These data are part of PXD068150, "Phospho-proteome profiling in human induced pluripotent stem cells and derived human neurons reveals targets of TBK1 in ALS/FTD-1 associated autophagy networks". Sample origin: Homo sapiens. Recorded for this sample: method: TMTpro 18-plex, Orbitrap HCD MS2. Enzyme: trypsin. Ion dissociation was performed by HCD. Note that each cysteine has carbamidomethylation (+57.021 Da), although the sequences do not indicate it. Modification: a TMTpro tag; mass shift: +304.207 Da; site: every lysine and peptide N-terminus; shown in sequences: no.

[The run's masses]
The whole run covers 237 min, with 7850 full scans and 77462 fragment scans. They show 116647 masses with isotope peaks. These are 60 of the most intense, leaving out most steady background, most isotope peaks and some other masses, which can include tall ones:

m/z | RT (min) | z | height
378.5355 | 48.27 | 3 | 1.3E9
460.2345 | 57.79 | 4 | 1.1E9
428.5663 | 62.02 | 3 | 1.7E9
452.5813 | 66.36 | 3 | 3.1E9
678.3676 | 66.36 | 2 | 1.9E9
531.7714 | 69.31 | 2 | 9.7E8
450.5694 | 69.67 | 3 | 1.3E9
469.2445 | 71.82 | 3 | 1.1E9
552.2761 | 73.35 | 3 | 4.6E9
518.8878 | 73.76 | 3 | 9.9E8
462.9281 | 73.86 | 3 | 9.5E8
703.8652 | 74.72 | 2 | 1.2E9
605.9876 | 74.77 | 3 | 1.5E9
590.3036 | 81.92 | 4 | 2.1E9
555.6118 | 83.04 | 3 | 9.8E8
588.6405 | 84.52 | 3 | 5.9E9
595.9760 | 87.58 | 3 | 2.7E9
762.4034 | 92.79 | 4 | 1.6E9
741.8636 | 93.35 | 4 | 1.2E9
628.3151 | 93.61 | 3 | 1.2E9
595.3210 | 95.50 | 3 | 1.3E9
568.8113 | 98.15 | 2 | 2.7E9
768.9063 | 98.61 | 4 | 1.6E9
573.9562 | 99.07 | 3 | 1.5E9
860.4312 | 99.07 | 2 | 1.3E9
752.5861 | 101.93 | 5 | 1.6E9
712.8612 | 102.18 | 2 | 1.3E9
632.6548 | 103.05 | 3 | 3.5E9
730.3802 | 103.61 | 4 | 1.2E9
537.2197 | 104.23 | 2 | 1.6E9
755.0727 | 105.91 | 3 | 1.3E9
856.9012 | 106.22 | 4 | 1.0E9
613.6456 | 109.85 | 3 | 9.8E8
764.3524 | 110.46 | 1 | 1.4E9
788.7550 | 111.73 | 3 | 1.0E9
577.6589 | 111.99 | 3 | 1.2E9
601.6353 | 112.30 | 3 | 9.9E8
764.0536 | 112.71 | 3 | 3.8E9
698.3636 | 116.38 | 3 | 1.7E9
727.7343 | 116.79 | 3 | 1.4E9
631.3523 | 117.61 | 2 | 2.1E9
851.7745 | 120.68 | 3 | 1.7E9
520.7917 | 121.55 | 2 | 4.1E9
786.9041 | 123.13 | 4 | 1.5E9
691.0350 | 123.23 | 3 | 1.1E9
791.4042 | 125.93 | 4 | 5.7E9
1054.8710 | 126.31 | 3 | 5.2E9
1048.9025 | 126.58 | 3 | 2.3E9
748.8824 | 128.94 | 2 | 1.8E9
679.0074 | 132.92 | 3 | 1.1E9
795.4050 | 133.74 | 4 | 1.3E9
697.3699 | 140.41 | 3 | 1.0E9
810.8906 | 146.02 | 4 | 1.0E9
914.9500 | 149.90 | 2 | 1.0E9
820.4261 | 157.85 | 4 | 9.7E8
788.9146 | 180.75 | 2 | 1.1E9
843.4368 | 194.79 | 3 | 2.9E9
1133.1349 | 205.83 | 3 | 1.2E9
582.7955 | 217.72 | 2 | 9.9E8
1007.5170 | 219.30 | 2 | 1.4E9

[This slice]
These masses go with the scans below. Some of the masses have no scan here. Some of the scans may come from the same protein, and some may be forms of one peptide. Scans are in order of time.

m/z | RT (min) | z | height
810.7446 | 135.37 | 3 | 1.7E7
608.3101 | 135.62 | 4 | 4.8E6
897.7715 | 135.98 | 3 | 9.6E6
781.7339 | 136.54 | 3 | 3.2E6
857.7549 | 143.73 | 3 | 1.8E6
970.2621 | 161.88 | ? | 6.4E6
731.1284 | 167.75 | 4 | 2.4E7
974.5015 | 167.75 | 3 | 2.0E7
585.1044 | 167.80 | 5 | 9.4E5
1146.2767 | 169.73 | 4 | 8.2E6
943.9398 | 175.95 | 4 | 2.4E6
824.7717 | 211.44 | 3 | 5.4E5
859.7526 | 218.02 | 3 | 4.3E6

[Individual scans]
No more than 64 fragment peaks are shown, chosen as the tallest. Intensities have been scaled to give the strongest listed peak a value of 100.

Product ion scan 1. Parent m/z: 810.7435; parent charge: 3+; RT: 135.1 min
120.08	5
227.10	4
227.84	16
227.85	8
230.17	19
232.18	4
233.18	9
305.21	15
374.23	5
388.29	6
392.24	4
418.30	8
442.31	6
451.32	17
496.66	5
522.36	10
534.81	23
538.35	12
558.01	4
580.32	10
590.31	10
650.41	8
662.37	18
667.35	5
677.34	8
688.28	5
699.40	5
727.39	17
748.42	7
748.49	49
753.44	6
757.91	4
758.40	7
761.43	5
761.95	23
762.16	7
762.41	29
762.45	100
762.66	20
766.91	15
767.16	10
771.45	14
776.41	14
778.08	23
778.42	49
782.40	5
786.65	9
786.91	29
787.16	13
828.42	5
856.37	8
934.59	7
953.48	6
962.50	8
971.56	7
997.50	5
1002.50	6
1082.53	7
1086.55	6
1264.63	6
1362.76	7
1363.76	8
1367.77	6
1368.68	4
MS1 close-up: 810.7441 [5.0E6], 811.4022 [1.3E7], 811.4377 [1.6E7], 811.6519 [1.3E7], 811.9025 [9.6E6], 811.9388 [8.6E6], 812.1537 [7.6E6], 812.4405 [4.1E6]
Putative peptide: SSTFPEELS[+79.9663]PPSHQAK, firm
Assignments: [(778.42, "prec-H3PO4+++ iso1"), (534.81, "y7++"), (778.08, "prec-H3PO4+++"), (727.39, "b4"), (451.32, "y1"), (305.21, "whole tag"), (522.36, "y2"), (580.32, "b3"), (650.41, "y3"), (1082.53, "b7"), (971.56, "y6"), (1264.63, "b9-H3PO4"), (953.48, "b6"), (699.40, "a4"), (120.08, "imm(F)"), (392.24, "b1")]

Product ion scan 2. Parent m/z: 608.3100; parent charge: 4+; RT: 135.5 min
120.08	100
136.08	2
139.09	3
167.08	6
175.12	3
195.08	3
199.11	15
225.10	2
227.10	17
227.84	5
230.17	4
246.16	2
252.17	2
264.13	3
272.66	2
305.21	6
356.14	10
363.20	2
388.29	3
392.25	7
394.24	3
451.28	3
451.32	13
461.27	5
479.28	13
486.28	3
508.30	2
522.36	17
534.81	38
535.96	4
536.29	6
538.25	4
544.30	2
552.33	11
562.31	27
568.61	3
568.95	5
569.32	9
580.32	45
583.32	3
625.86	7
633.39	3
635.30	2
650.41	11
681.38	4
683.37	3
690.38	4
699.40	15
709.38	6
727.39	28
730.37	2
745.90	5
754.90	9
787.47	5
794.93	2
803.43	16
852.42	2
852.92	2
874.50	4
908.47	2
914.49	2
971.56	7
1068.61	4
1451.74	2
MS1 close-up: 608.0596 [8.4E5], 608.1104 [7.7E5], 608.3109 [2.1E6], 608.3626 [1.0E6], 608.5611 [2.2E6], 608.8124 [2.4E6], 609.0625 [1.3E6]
Same neutral mass as scan 1, in a different charge state and at about the same time. Shared peaks include that scan's b1, b3, b4, y1, y2, y3, y6 and y7++.
Putative peptide: SSTFPEELS[+79.9663]PPSHQAK, firm
Assignments: [(120.08, "imm(F)"), (580.32, "b3"), (534.81, "y7++"), (727.39, "b4"), (562.31, "b3-H2O"), (522.36, "y2"), (227.10, "int(PE)"), (803.43, "y12-H3PO4++"), (199.11, "int(PE-CO)"), (699.40, "a4"), (479.28, "b2"), (451.32, "y1"), (650.41, "y3"), (552.33, "a3"), (356.14, "int(PEE)"), (569.32, "y8-H3PO4++"), (754.90, "y11-H3PO4++"), (625.86, "y9-H3PO4++"), (392.25, "b1"), (971.56, "y6"), (305.21, "whole tag"), (709.38, "b4-H2O"), (568.95, "y12+++ iso1"), (461.27, "b2-H2O"), (787.47, "y4"), (1068.61, "y7"), (690.38, "y10-H3PO4++"), (874.50, "y5"), (486.28, "y6++"), (633.39, "y3-NH3"), (568.61, "y12+++"), (451.28, "a2"), (394.24, "y4++"), (852.92, "y12++ iso1"), (730.37, "y10-H2O++"), (225.10, "int(SH)"), (852.42, "y12++")]

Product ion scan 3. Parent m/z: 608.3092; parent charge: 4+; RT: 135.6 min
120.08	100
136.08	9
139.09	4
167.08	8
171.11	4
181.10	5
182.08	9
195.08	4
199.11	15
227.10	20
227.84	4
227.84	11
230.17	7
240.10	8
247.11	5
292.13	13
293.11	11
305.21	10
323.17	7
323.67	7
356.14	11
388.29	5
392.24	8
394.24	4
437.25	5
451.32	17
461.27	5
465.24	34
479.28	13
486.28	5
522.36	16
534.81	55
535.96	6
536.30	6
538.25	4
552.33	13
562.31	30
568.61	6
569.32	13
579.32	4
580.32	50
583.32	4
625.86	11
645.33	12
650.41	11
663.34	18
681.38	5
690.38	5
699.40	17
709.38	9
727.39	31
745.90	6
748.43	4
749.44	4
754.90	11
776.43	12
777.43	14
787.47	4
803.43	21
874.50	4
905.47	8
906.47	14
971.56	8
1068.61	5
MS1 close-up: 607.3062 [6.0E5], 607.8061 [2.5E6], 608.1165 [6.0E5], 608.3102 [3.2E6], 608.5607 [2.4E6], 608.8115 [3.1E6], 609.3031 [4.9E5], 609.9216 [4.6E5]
Same neutral mass as scan 1, in a different charge state. Shared peaks include scan 1's b1, b3, b4, y1, y2, y3, y6 and y7++.
Putative peptide: SSTFPEELS[+79.9663]PPSHQAK, firm
Assignments: [(120.08, "imm(F)"), (534.81, "y7++"), (580.32, "b3"), (727.39, "b4"), (562.31, "b3-H2O"), (803.43, "y12-H3PO4++"), (227.10, "int(PE)"), (451.32, "y1"), (699.40, "a4"), (522.36, "y2"), (199.11, "int(PE-CO)"), (552.33, "a3"), (479.28, "b2"), (569.32, "y8-H3PO4++"), (754.90, "y11-H3PO4++"), (650.41, "y3"), (625.86, "y9-H3PO4++"), (356.14, "int(PEE)"), (305.21, "whole tag"), (709.38, "b4-H2O"), (392.24, "b1"), (971.56, "y6"), (568.61, "y12+++"), (461.27, "b2-H2O"), (1068.61, "y7"), (486.28, "y6++"), (690.38, "y10-H3PO4++"), (394.24, "y4++"), (874.50, "y5"), (787.47, "y4")]

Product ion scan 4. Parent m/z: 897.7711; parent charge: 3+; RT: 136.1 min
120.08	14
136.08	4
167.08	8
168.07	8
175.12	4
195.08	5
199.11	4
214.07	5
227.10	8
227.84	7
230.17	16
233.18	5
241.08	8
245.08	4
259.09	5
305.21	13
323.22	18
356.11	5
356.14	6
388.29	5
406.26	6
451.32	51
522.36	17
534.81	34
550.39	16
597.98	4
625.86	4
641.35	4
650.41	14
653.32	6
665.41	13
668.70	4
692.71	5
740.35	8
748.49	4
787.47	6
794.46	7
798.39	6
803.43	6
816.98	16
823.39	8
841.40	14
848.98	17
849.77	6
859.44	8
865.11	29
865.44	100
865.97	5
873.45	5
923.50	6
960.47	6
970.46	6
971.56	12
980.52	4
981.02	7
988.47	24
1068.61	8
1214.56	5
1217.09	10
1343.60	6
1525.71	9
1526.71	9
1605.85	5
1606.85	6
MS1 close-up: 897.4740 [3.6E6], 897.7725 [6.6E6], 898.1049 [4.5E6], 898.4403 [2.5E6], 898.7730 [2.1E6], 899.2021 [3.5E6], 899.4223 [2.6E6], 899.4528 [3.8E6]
Compared with scan 2, the neutral mass is about 261.08 Da heavier. The peaks in common include that scan's y1, y2, y3, y4, y6, y7 and y7++. Shifted by that mass: scan 2's b1 to 653.32 (b3 here), b2 to 740.35 (b4 here), b3 to 841.40 (b5 here), b4 to 988.47 (b6 here).
Putative peptide: TCSSTFPEELS[+79.9663]PPSHQAK, firm
Assignments: [(451.32, "y1"), (534.81, "y7++"), (865.11, "prec-H3PO4+++"), (988.47, "b6"), (522.36, "y2"), (841.40, "b5"), (650.41, "y3"), (120.08, "imm(F)"), (305.21, "whole tag"), (971.56, "y6"), (1526.71, "b11-H3PO4 iso1"), (1525.71, "b11-H3PO4"), (241.08, "int(EE-H2O)"), (823.39, "b5-H2O"), (740.35, "b4"), (227.10, "int(PE)"), (1068.61, "y7"), (970.46, "b6-H2O"), (356.14, "int(PEE)"), (1606.85, "y12-H3PO4 iso1"), (803.43, "y12-H3PO4++"), (787.47, "y4"), (406.26, "b1"), (1343.60, "b9"), (960.47, "a6"), (653.32, "b3"), (259.09, "int(EE)"), (1605.85, "y12-H3PO4"), (1214.56, "b8"), (199.11, "int(PE-CO)"), (625.86, "y9-H3PO4++")]

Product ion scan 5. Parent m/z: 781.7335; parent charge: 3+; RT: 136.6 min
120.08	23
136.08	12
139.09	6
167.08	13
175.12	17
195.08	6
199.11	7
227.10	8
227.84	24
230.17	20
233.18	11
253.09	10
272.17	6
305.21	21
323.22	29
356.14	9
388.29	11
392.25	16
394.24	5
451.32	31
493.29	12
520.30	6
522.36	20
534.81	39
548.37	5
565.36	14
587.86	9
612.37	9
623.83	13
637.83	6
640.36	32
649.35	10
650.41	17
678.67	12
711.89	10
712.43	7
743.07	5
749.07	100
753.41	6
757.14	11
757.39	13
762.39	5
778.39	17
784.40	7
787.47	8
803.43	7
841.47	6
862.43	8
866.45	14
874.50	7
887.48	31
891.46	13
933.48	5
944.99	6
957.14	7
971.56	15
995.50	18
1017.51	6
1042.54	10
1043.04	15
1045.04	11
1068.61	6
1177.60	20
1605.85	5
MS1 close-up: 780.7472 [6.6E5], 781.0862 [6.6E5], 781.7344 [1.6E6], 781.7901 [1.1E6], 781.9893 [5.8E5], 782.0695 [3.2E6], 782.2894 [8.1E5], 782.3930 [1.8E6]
Compared with scan 3, this peptide measures about 87.03 Da lighter. Shared peaks include scan 3's y2, y3, y4, y4++, y5, y6, y7 and y7++. Shifted by that mass: that scan's b3 to 493.29 (b2 here), b4 to 640.36 (b3 here).
Putative peptide: STFPEELS[+79.9663]PPSHQAK, firm
Assignments: [(749.07, "prec-H3PO4+++"), (534.81, "y7++"), (640.36, "b3"), (451.32, "y1"), (120.08, "imm(F)"), (305.21, "whole tag"), (522.36, "y2"), (1177.60, "b8-H3PO4"), (995.50, "b6"), (650.41, "y3"), (392.25, "b1"), (971.56, "y6"), (866.45, "b5"), (493.29, "b2"), (612.37, "a3"), (356.14, "int(PEE)"), (227.10, "int(PE)"), (787.47, "y4"), (862.43, "b13-H3PO4++"), (803.43, "y12-H3PO4++"), (199.11, "int(PE-CO)"), (874.50, "y5"), (1068.61, "y7"), (1605.85, "y12-H3PO4"), (394.24, "y4++")]

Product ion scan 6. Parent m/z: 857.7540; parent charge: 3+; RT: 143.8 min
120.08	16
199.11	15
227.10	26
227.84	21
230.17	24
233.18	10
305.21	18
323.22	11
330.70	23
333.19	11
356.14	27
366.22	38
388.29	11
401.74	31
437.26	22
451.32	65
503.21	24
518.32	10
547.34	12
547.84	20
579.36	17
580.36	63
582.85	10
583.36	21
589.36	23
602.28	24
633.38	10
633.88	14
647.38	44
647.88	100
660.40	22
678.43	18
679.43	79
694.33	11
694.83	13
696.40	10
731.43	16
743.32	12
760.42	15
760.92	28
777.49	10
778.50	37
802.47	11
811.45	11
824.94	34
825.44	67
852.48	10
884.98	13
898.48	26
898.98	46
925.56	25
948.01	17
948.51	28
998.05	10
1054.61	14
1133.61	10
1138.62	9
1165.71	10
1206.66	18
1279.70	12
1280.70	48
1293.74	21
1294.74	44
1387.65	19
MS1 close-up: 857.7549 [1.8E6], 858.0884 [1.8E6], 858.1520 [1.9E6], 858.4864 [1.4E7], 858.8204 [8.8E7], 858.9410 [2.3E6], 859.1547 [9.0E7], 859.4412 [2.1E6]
Putative peptide: AAAAAAAAAAAPPAPPEGAS[+79.9663]PGDSAR, good
Assignments: [(602.28, "y6"), (589.36, "b4"), (660.40, "b5"), (1387.65, "y15-H3PO4"), (305.21, "whole tag"), (731.43, "b6"), (694.83, "y15-H3PO4++ iso1"), (743.32, "y15++"), (333.19, "y3"), (694.33, "y15-H3PO4++"), (802.47, "b7"), (518.32, "b3")]

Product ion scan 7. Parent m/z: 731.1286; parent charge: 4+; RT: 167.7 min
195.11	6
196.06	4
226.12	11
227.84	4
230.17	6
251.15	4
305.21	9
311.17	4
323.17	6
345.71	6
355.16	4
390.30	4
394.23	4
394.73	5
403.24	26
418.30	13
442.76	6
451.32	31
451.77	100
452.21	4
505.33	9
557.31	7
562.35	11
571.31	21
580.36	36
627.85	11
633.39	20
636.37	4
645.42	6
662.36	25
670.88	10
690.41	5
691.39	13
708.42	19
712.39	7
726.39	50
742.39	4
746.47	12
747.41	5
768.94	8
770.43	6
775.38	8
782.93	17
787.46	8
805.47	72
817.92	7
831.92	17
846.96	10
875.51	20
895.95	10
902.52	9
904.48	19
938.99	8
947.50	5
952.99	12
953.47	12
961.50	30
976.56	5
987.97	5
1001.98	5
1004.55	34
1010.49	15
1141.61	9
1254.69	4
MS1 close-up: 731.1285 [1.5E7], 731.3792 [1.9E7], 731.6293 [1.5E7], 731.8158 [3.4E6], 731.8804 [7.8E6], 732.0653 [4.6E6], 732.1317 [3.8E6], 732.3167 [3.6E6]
Putative peptide: LSQLEEHLS[+79.9663]QLQDNPPQEK, firm
Assignments: [(451.77, "y5++"), (805.47, "y4"), (726.39, "b10-H3PO4++"), (580.36, "y2"), (1004.55, "b6"), (451.32, "y1"), (961.50, "b14-H3PO4++"), (403.24, "y4++"), (662.36, "b9-H3PO4++"), (571.31, "b7++"), (875.51, "b5"), (633.39, "b3"), (708.42, "y3"), (904.48, "b13-H3PO4++"), (782.93, "b11-H3PO4++"), (831.92, "b11++"), (1010.49, "b14++"), (691.39, "y3-NH3"), (418.30, "b1"), (953.47, "b13++"), (746.47, "b4"), (627.85, "b8++"), (226.12, "int(PQ)"), (562.35, "y2-H2O"), (846.96, "b12-H3PO4++"), (895.95, "b12++"), (305.21, "whole tag"), (1141.61, "b7"), (902.52, "y5"), (505.33, "b2"), (775.38, "b10++"), (787.46, "y4-H2O"), (323.17, "int(PPQ)"), (195.11, "int(PP)"), (345.71, "y3-H2O++"), (442.76, "y5-H2O++"), (1001.98, "b14-NH3++"), (976.56, "a6"), (690.41, "y3-H2O"), (394.73, "y4-NH3++"), (452.21, "int(PPQE)"), (394.23, "y4-H2O++"), (742.39, "y10-NH3++"), (251.15, "int(HL)"), (355.16, "int(PQE)"), (1254.69, "b8"), (390.30, "a1")]

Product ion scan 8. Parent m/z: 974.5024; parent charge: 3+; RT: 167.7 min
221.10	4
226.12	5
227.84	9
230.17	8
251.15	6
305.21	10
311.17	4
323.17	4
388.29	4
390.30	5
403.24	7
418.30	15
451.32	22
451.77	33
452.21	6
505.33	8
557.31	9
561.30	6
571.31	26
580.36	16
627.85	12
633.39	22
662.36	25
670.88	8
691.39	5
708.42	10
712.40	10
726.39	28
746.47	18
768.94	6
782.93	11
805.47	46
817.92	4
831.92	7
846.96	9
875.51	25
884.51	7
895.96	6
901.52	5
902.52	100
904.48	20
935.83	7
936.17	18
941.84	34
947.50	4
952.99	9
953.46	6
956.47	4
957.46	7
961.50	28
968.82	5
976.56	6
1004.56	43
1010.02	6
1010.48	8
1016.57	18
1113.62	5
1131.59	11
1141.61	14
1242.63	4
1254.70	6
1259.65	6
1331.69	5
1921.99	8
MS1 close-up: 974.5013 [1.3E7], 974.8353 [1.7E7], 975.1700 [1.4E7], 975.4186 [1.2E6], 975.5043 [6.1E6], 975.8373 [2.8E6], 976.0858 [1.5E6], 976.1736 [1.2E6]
The same neutral mass as scan 7, in a different charge state and at about the same time. The peaks in common include that scan's b14++, y1, y2, y3, y4, y4++, y5 and y5++.
Putative peptide: LSQLEEHLS[+79.9663]QLQDNPPQEK, firm
Assignments: [(902.52, "y5"), (805.47, "y4"), (1004.56, "b6"), (941.84, "prec-H3PO4+++"), (451.77, "y5++"), (961.50, "b14-H3PO4++"), (726.39, "b10-H3PO4++"), (571.31, "b7++"), (662.36, "b9-H3PO4++"), (875.51, "b5"), (451.32, "y1"), (633.39, "b3"), (904.48, "b13-H3PO4++"), (746.47, "b4"), (1016.57, "y6"), (580.36, "y2"), (418.30, "b1"), (1141.61, "b7"), (627.85, "b8++"), (782.93, "b11-H3PO4++"), (1131.59, "y7"), (708.42, "y3"), (305.21, "whole tag"), (846.96, "b12-H3PO4++"), (1010.48, "b14++"), (505.33, "b2"), (1921.99, "b14-H3PO4"), (884.51, "y5-H2O"), (403.24, "y4++"), (831.92, "b11++"), (953.46, "b13++"), (1254.70, "b8"), (1010.02, "b15-H3PO4++"), (1259.65, "y8"), (251.15, "int(HL)"), (895.96, "b12++"), (452.21, "int(PPQE)"), (976.56, "a6"), (968.82, "prec-NH3+++"), (691.39, "y3-NH3"), (226.12, "int(PQ)"), (1113.62, "a7"), (390.30, "a1"), (1242.63, "y8-NH3"), (323.17, "int(PPQ)")]

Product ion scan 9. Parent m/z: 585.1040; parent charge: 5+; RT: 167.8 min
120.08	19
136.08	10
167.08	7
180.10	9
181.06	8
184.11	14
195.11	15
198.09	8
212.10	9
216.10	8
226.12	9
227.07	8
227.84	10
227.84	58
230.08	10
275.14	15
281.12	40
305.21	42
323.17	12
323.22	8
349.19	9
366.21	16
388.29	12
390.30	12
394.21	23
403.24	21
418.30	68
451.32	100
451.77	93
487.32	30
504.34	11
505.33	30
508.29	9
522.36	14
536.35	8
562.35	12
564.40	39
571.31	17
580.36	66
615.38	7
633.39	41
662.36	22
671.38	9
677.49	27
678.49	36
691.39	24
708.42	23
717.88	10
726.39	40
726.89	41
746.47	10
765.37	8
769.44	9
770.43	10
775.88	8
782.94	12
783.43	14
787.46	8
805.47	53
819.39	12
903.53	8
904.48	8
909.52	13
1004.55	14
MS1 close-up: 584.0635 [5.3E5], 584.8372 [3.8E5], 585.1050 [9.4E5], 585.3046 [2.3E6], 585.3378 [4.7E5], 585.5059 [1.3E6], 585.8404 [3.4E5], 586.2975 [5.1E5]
Same neutral mass as scan 7, in a different charge state and at about the same time. Shared peaks include scan 7's b6, b7++, y1, y2, y3, y4, y4++ and y5++.
Putative peptide: LSQLEEHLS[+79.9663]QLQDNPPQEK, firm
Assignments: [(451.32, "y1"), (451.77, "y5++"), (418.30, "b1"), (580.36, "y2"), (805.47, "y4"), (305.21, "whole tag"), (726.89, "b10-H3PO4++ iso1"), (633.39, "b3"), (726.39, "b10-H3PO4++"), (505.33, "b2"), (487.32, "b2-H2O"), (691.39, "y3-NH3"), (708.42, "y3"), (662.36, "b9-H3PO4++"), (403.24, "y4++"), (571.31, "b7++"), (195.11, "int(PP)"), (1004.55, "b6"), (783.43, "b11-H3PO4++ iso1"), (184.11, "int(NP-CO)"), (323.17, "int(PPQ)"), (782.94, "b11-H3PO4++"), (390.30, "a1"), (562.35, "y2-H2O"), (746.47, "b4"), (230.08, "int(DN)"), (226.12, "int(PQ)"), (212.10, "int(NP)"), (216.10, "int(SQ)"), (904.48, "b13-H3PO4++"), (787.46, "y4-H2O"), (198.09, "int(SQ-H2O)"), (615.38, "b3-H2O")]

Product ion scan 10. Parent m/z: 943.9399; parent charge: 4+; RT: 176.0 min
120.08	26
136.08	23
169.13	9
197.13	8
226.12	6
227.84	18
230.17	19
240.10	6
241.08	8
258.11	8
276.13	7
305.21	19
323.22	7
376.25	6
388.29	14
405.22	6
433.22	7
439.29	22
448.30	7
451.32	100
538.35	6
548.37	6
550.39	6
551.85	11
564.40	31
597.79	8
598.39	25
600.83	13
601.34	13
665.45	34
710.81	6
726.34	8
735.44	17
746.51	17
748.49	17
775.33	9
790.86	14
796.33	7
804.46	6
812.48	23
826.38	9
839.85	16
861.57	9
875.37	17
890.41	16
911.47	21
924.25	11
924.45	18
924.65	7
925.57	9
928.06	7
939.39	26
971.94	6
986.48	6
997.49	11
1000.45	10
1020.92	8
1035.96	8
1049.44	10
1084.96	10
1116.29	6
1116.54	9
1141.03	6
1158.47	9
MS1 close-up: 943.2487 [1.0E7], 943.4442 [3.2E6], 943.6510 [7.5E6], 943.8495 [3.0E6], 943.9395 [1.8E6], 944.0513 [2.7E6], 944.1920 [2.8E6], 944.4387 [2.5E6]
Putative peptide: ERYEDS[+79.9663]QQEEAQYGAM[+15.9949]FQEQLM[+15.9949]TLK, firm
Assignments: [(451.32, "y1"), (665.45, "y3"), (564.40, "y2"), (939.39, "b12++"), (120.08, "imm(F)"), (812.48, "y4"), (136.08, "imm(Y)"), (305.21, "whole tag"), (875.37, "b11++"), (748.49, "y4-CH4SO"), (890.41, "b12-H3PO4++"), (839.85, "b10++"), (790.86, "b10-H3PO4++"), (997.49, "b5"), (1049.44, "b14++"), (1084.96, "b15++"), (1000.45, "b14-H3PO4++"), (826.38, "b11-H3PO4++"), (775.33, "b9++"), (925.57, "y5"), (1158.47, "b16++"), (861.57, "y5-CH4SO"), (726.34, "b9-H3PO4++"), (258.11, "int(QE)"), (597.79, "b7-H3PO4++"), (1020.92, "b13++"), (1035.96, "b15-H3PO4++"), (276.13, "int(FQ)"), (433.22, "b4-NH3++"), (710.81, "b8++"), (971.94, "b13-H3PO4++"), (240.10, "int(QE-H2O)")]

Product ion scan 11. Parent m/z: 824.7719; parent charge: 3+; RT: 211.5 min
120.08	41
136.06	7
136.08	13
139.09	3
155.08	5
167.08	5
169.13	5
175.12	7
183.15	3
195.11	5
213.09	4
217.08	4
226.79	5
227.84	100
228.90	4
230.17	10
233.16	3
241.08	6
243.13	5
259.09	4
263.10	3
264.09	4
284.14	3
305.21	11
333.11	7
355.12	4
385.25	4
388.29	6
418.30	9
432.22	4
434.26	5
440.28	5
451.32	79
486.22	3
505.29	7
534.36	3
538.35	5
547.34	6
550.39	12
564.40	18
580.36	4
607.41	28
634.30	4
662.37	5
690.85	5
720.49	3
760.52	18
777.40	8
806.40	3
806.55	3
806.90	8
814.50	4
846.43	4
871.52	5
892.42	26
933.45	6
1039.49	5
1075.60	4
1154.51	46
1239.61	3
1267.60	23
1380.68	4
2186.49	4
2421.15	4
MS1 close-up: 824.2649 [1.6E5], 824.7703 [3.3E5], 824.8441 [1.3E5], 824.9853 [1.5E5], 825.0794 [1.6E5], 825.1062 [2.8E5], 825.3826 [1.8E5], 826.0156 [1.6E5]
Putative peptide: LEDDDFDLIEENLGVK, firm
Assignments: [(451.32, "y1"), (1154.51, "b7"), (120.08, "imm(F)"), (607.41, "y3"), (892.42, "b5"), (1267.60, "b8"), (550.39, "y2"), (305.21, "whole tag"), (418.30, "b1"), (777.40, "b4"), (547.34, "b2"), (241.08, "int(EE-H2O)"), (243.13, "int(IE)"), (662.37, "b3"), (1039.49, "b6"), (1380.68, "b9"), (259.09, "int(EE)"), (1075.60, "y7-NH3"), (486.22, "int(IEEN)"), (720.49, "y4"), (263.10, "int(DF)")]

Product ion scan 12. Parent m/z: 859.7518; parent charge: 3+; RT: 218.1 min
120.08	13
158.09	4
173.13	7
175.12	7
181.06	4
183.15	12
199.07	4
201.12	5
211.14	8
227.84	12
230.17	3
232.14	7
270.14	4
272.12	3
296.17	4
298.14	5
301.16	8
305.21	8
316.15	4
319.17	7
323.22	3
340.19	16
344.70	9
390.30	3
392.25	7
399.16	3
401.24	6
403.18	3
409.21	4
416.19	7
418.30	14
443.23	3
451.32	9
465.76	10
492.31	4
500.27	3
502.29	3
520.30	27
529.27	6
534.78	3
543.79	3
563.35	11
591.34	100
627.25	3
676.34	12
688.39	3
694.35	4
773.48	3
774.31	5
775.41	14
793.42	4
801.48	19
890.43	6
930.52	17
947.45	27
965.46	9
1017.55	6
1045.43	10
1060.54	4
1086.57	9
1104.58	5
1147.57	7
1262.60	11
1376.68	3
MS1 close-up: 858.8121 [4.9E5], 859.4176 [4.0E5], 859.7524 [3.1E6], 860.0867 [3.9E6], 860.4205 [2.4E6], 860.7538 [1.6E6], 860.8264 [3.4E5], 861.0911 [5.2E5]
Putative peptide: SQAPLESSLDSLGDVFLDS[+79.9663]GR, firm
Assignments: [(591.34, "b3"), (947.45, "y9-H3PO4"), (520.30, "b2"), (801.48, "b5"), (930.52, "b6"), (340.19, "int(PLE)"), (775.41, "y7-H3PO4"), (120.08, "imm(F)"), (676.34, "y6-H3PO4"), (183.15, "int(PL-CO)"), (1262.60, "y12-H3PO4"), (563.35, "a3"), (1045.43, "y9"), (1086.57, "b8-H2O"), (211.14, "int(PL)"), (301.16, "y3-H3PO4"), (305.21, "whole tag"), (173.13, "int(SL-CO)"), (392.25, "b1"), (1147.57, "y11-H3PO4"), (232.14, "y2"), (175.12, "y1"), (416.19, "y4-H3PO4"), (529.27, "y5-H3PO4"), (1017.55, "b7"), (890.43, "y8-H3PO4"), (774.31, "y6"), (298.14, "int(SLD-H2O)"), (201.12, "int(SL)"), (1104.58, "b8"), (1060.54, "y10-H3PO4"), (492.31, "a2"), (316.15, "int(SLD)"), (158.09, "y1-NH3"), (688.39, "b4"), (773.48, "a5"), (272.12, "int(GDV)"), (502.29, "b2-H2O"), (403.18, "int(SSLD)"), (627.25, "y5")]

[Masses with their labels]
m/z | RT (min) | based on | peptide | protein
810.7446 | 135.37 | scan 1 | SSTFPEELS[+79.9663]PPSHQAK | NUMA1
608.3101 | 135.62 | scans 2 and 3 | SSTFPEELS[+79.9663]PPSHQAK | NUMA1
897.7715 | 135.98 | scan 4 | TCSSTFPEELS[+79.9663]PPSHQAK | NUMA1
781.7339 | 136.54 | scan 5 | STFPEELS[+79.9663]PPSHQAK | NUMA1
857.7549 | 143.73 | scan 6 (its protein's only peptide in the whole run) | AAAAAAAAAAAPPAPPEGAS[+79.9663]PGDSAR | CASKIN1 (rests on one peptide)
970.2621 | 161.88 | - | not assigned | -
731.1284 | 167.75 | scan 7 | LSQLEEHLS[+79.9663]QLQDNPPQEK | NUMA1
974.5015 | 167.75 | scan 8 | LSQLEEHLS[+79.9663]QLQDNPPQEK | NUMA1
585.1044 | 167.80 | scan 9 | LSQLEEHLS[+79.9663]QLQDNPPQEK | NUMA1
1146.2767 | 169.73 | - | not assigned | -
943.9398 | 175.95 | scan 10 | ERYEDS[+79.9663]QQEEAQYGAM[+15.9949]FQEQLM[+15.9949]TLK | NUMA1
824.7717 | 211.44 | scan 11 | LEDDDFDLIEENLGVK | SUPT6H
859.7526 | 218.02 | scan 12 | SQAPLESSLDSLGDVFLDS[+79.9663]GR | NUMA1

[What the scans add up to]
- Scans 1, 2, 3, 4, 5, 7, 8, 9, 10 and 12: 6 peptides of Nuclear mitotic apparatus protein 1 (NUMA1, Q14980). These scans cover residues 159-176, 387-405, 815-839 and 1782-1802 of its 2115 residues.